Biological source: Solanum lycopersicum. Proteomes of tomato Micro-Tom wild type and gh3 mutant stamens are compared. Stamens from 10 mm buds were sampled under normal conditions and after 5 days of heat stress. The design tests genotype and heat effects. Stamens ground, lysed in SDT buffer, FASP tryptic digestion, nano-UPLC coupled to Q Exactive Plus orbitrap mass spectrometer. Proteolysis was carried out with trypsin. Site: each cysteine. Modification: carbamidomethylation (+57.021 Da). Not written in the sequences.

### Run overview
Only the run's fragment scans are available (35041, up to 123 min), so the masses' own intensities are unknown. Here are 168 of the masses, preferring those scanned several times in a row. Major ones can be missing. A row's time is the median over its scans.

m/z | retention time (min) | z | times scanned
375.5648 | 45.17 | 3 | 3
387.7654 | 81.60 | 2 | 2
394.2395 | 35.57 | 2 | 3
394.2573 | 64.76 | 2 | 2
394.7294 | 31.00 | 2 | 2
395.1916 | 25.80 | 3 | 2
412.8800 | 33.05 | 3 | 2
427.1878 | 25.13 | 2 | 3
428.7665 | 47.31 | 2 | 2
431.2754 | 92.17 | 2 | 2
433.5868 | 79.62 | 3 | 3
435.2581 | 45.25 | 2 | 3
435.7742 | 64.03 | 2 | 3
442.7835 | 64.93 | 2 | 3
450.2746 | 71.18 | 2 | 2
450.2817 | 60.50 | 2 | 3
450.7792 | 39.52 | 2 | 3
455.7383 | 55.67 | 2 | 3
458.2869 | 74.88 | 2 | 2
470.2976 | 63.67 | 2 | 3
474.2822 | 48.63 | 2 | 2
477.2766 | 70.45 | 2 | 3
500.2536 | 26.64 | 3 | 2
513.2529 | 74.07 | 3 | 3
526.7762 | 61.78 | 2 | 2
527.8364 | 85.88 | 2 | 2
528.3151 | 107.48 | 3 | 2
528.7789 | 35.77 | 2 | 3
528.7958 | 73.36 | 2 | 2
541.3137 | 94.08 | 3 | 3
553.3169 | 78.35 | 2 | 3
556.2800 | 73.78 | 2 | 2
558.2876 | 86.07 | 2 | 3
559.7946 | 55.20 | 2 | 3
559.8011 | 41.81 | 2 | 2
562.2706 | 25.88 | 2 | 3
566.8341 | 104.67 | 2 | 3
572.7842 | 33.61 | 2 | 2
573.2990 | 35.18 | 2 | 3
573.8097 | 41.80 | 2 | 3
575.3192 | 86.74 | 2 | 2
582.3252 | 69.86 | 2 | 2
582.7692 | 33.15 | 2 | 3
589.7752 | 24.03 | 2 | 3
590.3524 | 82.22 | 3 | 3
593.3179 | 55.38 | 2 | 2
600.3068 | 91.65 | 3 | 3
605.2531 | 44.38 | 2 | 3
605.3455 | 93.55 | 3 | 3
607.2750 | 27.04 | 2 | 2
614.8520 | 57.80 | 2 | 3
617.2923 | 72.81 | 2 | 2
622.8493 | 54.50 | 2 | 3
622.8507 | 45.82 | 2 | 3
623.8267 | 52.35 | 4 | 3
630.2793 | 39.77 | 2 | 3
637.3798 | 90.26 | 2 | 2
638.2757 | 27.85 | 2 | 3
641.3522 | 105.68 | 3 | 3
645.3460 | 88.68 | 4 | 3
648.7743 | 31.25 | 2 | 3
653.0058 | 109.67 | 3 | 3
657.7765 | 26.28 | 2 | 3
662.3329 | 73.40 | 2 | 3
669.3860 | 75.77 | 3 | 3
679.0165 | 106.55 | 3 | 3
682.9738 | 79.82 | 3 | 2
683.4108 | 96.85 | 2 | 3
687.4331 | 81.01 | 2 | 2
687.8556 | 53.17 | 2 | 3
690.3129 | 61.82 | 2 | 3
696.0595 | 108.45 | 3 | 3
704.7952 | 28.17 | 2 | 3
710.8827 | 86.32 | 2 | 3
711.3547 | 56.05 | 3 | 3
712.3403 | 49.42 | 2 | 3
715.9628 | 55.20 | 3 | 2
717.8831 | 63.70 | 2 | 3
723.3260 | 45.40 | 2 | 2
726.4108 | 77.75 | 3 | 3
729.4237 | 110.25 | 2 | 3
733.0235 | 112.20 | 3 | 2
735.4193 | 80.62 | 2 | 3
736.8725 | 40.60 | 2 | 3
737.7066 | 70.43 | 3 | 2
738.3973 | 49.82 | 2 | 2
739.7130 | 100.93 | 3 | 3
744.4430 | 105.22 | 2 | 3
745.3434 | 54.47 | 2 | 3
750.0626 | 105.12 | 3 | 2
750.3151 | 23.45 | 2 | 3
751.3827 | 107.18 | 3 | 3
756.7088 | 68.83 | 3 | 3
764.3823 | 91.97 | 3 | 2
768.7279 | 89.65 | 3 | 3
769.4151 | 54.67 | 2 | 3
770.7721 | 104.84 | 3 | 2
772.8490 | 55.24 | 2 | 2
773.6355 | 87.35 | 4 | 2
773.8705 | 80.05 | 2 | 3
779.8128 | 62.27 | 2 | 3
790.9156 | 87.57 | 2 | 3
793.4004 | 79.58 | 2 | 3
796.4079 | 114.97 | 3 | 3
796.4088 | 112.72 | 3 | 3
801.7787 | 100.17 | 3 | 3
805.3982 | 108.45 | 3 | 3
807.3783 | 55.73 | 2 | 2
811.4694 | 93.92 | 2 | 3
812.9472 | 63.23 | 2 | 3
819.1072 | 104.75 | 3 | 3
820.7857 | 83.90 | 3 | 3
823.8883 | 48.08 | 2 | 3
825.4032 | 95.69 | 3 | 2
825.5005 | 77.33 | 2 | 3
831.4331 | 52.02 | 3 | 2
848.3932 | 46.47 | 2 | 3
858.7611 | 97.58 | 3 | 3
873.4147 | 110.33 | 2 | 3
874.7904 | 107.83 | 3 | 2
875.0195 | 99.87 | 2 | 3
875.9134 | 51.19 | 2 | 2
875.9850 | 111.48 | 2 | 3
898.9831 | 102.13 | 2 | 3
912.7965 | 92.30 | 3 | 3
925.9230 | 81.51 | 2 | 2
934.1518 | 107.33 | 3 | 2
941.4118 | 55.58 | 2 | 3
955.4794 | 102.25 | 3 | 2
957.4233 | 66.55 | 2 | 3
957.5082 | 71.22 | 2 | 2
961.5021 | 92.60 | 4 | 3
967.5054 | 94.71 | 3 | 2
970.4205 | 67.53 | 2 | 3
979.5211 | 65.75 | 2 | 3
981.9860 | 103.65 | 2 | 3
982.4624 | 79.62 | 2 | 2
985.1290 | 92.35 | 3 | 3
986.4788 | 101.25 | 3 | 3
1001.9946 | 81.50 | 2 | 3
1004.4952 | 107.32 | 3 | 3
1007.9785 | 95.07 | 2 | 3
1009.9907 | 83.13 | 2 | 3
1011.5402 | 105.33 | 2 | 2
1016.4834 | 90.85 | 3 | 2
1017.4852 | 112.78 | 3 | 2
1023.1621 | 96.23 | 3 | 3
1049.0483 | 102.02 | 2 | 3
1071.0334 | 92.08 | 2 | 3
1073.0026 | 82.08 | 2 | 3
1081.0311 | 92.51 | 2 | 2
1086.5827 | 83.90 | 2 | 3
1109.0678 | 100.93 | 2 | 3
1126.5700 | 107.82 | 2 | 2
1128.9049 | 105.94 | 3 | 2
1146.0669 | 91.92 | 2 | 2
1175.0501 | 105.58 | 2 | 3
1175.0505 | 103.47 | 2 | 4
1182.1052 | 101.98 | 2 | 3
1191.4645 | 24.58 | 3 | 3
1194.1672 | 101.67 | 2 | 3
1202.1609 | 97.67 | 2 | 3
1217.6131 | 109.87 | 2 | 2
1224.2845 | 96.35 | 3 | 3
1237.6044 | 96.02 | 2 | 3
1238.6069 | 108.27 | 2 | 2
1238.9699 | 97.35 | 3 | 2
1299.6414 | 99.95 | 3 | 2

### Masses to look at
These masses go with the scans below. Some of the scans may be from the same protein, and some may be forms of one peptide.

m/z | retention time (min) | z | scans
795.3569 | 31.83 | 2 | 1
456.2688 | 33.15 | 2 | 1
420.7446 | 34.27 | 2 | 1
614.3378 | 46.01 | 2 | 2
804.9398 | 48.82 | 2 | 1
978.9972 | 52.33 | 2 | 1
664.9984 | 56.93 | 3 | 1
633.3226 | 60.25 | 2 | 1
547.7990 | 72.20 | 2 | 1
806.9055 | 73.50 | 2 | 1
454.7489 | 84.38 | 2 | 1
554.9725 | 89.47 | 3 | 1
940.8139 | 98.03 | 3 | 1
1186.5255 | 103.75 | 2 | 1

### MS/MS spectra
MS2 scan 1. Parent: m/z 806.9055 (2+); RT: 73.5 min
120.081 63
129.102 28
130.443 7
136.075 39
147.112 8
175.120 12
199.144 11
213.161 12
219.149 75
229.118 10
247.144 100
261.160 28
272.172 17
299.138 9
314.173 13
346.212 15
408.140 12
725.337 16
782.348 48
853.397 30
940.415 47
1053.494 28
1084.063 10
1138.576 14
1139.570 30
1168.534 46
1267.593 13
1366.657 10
Matched peaks:
mz,ion
147.11,y1
725.34,y6
782.35,y7
853.40,y8
940.42,y9
1053.49,y10
1168.53,y11
1267.59,y12
1366.66,y13
247.14,b2
346.21,b3
129.10,y1-H2O
219.15,a2
199.14,internal-VV
229.12,internal-DL
314.17,internal-VVD
120.08,immonium F
136.08,immonium Y
Proposed sequence: FVVVDLSAGPCTYGK
Probability correct: 99%

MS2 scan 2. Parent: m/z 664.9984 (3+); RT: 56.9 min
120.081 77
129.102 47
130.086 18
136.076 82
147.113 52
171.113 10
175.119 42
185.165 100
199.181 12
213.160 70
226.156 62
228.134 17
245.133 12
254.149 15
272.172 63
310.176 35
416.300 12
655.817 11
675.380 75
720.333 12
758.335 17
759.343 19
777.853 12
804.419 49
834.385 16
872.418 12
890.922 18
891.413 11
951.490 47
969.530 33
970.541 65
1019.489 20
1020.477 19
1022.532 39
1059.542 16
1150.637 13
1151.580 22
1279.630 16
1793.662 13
Matched peaks:
mz,ion
175.12,y1
416.30,y3
675.38,y6
804.42,y7
951.49,y8
1022.53,y9
1151.58,y10
1279.63,y11
720.33,y12++
834.39,y14++
890.92,y15++
213.16,b2
185.17,a2
228.13,internal-LN
120.08,immonium F
Proposed sequence: VLLNNCQEAFEGSDKLR
Probability correct: 99%

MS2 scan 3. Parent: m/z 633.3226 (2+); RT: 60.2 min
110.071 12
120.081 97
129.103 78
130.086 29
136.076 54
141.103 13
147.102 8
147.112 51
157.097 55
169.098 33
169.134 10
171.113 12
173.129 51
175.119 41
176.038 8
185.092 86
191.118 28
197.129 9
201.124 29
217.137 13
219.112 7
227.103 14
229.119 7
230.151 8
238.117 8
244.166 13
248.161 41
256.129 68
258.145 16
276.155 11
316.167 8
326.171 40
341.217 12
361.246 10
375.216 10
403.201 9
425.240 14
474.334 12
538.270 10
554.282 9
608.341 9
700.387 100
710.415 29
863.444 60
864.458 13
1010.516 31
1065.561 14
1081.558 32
Matched peaks:
mz,ion
147.11,y1
276.16,y2
700.39,y6
863.44,y7
1010.52,y8
1081.56,y9
185.09,b2
256.13,b3
403.20,b4
129.10,y1-H2O
130.09,y1-NH3
258.15,y2-H2O
238.12,b3-H2O
157.10,a2
141.10,internal-PA-CO
169.10,internal-PA
191.12,internal-AF-CO
201.12,internal-EV-CO
219.11,internal-AF
227.10,internal-PE
229.12,internal-EV
316.17,internal-PAF
326.17,internal-PEV
425.24,internal-PEVV
554.28,internal-PEVVE
120.08,immonium F
136.08,immonium Y
Proposed sequence: SPAFYPEVVEK
Probability correct: 99%

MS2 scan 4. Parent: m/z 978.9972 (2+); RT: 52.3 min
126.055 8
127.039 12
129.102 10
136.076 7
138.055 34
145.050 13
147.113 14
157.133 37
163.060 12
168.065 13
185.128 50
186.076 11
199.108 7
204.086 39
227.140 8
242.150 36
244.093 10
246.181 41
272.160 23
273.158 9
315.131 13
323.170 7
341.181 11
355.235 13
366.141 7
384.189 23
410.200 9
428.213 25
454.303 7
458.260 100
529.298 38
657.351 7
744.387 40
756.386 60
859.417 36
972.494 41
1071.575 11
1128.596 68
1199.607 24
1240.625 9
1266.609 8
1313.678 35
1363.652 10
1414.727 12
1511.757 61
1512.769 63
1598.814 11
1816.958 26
Matched peaks:
mz,ion
147.11,y1
246.18,y2
458.26,y4
529.30,y5
657.35,y6
744.39,y7
859.42,y8
972.49,y9
1071.58,y10
1128.60,y11
1313.68,y13
1414.73,y14
1511.76,y15
756.39,y15++
1598.81,y16
185.13,b2
272.16,b3
129.10,y1-H2O
341.18,b4-H2O
428.21,b5-H2O
157.13,a2
199.11,internal-PT
384.19,internal-PTGQ
1512.77,y15 M+1
Proposed sequence: AISSSPTGQGVLDSQAPDVK
Probability correct: 99%

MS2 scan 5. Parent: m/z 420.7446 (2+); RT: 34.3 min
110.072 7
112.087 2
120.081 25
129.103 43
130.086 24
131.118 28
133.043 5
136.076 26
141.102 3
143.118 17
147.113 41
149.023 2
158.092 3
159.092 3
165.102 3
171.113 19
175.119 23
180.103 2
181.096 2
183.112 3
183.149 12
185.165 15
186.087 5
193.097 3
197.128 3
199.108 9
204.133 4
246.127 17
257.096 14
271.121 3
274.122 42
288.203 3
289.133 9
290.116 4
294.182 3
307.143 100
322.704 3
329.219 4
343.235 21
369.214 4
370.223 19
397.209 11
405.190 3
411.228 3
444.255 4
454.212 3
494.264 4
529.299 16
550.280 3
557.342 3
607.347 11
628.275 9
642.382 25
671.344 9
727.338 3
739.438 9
Matched peaks:
mz,ion
147.11,y1
343.24,y3
529.30,y5
642.38,y6
739.44,y7
370.22,y7++
199.11,b2
369.21,b4
129.10,y1-H2O
130.09,y1-NH3
181.10,b2-H2O
294.18,b3-H2O
171.11,a2
397.21,internal-PLGE
494.26,internal-PLGEP
Proposed sequence: TPLGEPVK
Probability correct: 99%

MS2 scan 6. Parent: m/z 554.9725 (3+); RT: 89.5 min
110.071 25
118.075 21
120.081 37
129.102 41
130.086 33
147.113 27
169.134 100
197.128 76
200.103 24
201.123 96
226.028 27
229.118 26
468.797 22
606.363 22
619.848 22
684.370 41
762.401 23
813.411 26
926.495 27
Matched peaks:
mz,ion
147.11,y1
684.37,y6
813.41,y7
926.50,y8
229.12,b2
129.10,y1-H2O
130.09,y1-NH3
201.12,a2
169.13,internal-PV-CO
197.13,internal-PV
200.10,internal-AQ
110.07,immonium H
Proposed sequence: VEPVAQLLEHLSAEK
Probability correct: 90%

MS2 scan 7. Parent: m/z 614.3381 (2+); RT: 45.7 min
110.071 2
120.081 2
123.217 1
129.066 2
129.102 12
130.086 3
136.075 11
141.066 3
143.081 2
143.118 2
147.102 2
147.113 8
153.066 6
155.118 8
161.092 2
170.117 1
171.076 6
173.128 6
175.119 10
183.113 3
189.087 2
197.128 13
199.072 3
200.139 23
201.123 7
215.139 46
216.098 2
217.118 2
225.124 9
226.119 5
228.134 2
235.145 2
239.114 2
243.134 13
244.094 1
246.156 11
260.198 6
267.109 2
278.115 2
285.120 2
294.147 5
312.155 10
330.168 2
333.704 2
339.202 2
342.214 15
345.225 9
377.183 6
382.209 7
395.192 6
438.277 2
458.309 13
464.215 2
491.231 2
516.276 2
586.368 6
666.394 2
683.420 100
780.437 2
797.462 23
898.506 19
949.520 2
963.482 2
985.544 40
Matched peaks:
mz,ion
175.12,y1
246.16,y2
345.23,y3
458.31,y4
586.37,y5
683.42,y6
342.21,y6++
797.46,y7
898.51,y8
985.54,y9
243.13,b2
330.17,b3
666.39,y6-NH3
333.70,y6-NH3++
780.44,y7-NH3
225.12,b2-H2O
312.16,b3-H2O
215.14,a2
161.09,internal-ST-CO
171.08,internal-ST-H2O
173.13,internal-LS-CO
183.11,internal-LS-H2O
189.09,internal-ST
201.12,internal-LS
216.10,internal-TN
226.12,internal-PQ
339.20,internal-PQL
Proposed sequence: ELSTNPQLVAR
Probability correct: 99%

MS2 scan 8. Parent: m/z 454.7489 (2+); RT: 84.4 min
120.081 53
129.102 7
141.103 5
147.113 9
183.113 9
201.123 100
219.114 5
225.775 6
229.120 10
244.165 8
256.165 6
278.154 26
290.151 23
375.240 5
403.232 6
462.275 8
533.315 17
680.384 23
Matched peaks:
mz,ion
147.11,y1
278.15,y2
462.28,y4
533.32,y5
680.38,y6
229.12,b2
129.10,y1-H2O
201.12,a2
219.11,internal-FA
256.17,internal-AAI
290.15,internal-FAA
403.23,internal-LFAA
120.08,immonium F
Proposed sequence: DLFAAIMK
Probability correct: 99%

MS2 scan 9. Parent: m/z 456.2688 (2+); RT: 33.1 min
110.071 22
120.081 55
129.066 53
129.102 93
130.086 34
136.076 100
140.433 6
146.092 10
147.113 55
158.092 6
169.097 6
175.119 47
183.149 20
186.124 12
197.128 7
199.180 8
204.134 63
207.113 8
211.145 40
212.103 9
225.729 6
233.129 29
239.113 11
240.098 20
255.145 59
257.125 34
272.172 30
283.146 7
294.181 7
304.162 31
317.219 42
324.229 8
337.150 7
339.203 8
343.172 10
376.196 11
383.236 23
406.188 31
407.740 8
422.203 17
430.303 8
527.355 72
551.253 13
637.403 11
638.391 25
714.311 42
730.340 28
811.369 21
Matched peaks:
mz,ion
147.11,y1
204.13,y2
317.22,y3
430.30,y4
527.36,y5
129.07,b2
257.13,b3
129.10,y1-H2O
130.09,y1-NH3
186.12,y2-H2O
638.39,y6-NH3
239.11,b3-H2O
240.10,b3-NH3
324.23,internal-PLI
339.20,internal-QPL
Proposed sequence: GAQQPLIGK
Probability correct: 99%

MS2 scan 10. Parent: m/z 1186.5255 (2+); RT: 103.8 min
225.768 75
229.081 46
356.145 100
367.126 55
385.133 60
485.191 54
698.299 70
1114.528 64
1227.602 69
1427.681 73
Matched peaks:
mz,ion
1114.53,y9
1227.60,y10
1427.68,y12
356.15,internal-PEE
485.19,internal-PEEE
698.30,internal-PEEENV
Proposed sequence: SCPEEENVEAICQFFNTIGK
Probability correct: 60%
Could also be: anything else (confidence 40%)

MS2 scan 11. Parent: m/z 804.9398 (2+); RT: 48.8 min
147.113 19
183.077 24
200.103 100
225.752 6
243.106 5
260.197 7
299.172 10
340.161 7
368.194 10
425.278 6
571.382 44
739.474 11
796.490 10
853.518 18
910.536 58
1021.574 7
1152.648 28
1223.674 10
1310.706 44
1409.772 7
Matched peaks:
mz,ion
147.11,y1
260.20,y2
571.38,y5
739.47,y7
796.49,y8
853.52,y9
910.54,y10
1152.65,y12
1223.67,y13
1310.71,y14
1409.77,y15
200.10,b2
299.17,b3
1021.57,y11-NH3
183.08,b2-NH3
368.19,b4-H2O
425.28,internal-PTLI
Proposed sequence: AQVSANQGGGPAPTLIK
Probability correct: 99%

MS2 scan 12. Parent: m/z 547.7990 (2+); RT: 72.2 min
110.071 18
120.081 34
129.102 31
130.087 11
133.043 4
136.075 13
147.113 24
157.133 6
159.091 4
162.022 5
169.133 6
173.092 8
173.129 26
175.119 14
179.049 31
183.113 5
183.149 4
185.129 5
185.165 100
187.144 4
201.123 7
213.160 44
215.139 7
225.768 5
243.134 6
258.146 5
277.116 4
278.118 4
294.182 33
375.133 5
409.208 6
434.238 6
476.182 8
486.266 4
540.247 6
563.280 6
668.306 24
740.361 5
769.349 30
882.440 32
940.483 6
Matched peaks:
mz,ion
147.11,y1
294.18,y2
409.21,y3
540.25,y4
668.31,y6
769.35,y7
882.44,y8
213.16,b2
129.10,y1-H2O
130.09,y1-NH3
185.17,a2
187.14,internal-LT-CO
215.14,internal-LT
375.13,internal-GAMD
120.08,immonium F
Proposed sequence: LVLTGAMDFK
Probability correct: 99%

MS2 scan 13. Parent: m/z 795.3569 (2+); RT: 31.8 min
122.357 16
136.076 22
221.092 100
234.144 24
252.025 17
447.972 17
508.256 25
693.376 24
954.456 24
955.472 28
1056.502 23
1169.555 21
Matched peaks:
mz,ion
234.14,y2
693.38,y7
954.46,y9
1169.56,y11
221.09,b2
136.08,immonium Y
Proposed sequence: YGAENTCTSGTTLSK
Probability correct: 90%

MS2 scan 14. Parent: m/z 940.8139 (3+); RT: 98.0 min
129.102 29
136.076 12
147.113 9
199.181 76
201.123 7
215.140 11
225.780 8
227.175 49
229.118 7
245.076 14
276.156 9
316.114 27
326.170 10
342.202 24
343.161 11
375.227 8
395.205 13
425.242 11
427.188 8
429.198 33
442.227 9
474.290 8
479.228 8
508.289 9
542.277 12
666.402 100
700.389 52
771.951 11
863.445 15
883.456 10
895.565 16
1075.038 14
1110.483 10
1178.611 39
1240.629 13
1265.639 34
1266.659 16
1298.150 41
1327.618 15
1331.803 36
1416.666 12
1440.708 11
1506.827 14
Relative to scan 3, the neutral mass is about 1554.79 Da heavier. The peaks in common include that scan's y1, y2, y6 and y7.
Matched peaks:
mz,ion
147.11,y1
276.16,y2
375.23,y3
474.29,y4
700.39,y6
863.45,y7
1178.61,y10
1265.64,y11
1506.83,y13
227.18,b2
342.20,b3
542.28,b5
129.10,y1-H2O
1075.04,y18-NH3++
199.18,a2
201.12,internal-LD-CO
229.12,internal-LD
245.08,internal-DE
316.11,internal-DEA
326.17,internal-PEV
425.24,internal-PEVV
429.20,internal-LDEA
442.23,internal-EALQ
479.23,internal-PAFY
136.08,immonium Y
Proposed sequence: ILDEALQCIEELKSPAFYPEVVEK
Probability correct: 99%

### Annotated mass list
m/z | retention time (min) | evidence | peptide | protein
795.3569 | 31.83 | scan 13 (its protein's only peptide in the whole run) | YGAENTCTSGTTLSK | SH3 domain-containing protein (A0A3Q7EU09) (rests on one peptide)
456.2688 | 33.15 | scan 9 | GAQQPLIGK | MI domain-containing protein (A0A3Q7J3U5)
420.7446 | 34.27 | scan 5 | TPLGEPVK | DUF7906 domain-containing protein (A0A3Q7EYA0)
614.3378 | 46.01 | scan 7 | ELSTNPQLVAR | MI domain-containing protein (A0A3Q7J3U5)
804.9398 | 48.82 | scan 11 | AQVSANQGGGPAPTLIK | MI domain-containing protein (A0A3Q7J3U5)
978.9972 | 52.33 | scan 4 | AISSSPTGQGVLDSQAPDVK | MI domain-containing protein (A0A3Q7J3U5)
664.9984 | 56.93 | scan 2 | VLLNNCQEAFEGSDKLR | MI domain-containing protein (A0A3Q7J3U5)
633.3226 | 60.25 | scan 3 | SPAFYPEVVEK | MI domain-containing protein (A0A3Q7J3U5)
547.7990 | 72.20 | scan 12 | LVLTGAMDFK | MI domain-containing protein (A0A3Q7J3U5)
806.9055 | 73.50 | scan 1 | FVVVDLSAGPCTYGK | DUF7906 domain-containing protein (A0A3Q7EYA0)
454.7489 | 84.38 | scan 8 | DLFAAIMK | MI domain-containing protein (A0A3Q7J3U5)
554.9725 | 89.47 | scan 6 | VEPVAQLLEHLSAEK | MI domain-containing protein (A0A3Q7J3U5)
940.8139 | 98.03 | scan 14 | ILDEALQCIEELKSPAFYPEVVEK | MI domain-containing protein (A0A3Q7J3U5)
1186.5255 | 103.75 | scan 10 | SCPEEENVEAICQFFNTIGK (uncertain) | MI domain-containing protein (A0A3Q7J3U5), if the peptide is right

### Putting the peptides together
- Scans 1 and 5: 2 peptides of DUF7906 domain-containing protein (LOC101264054, A0A3Q7EYA0). These scans cover residues 228-242 and 634-641 of its 771 residues.
- Scans 2, 3, 4, 6, 7, 8, 9, 11, 12 and 14: 10 peptides of MI domain-containing protein (LOC101265205, A0A3Q7J3U5). These scans cover residues 168-184, 286-302, 403-413, 521-529, 624-647, 660-674, 713-722 and 739-766 of its 773 residues. Scan 10 may belong here too.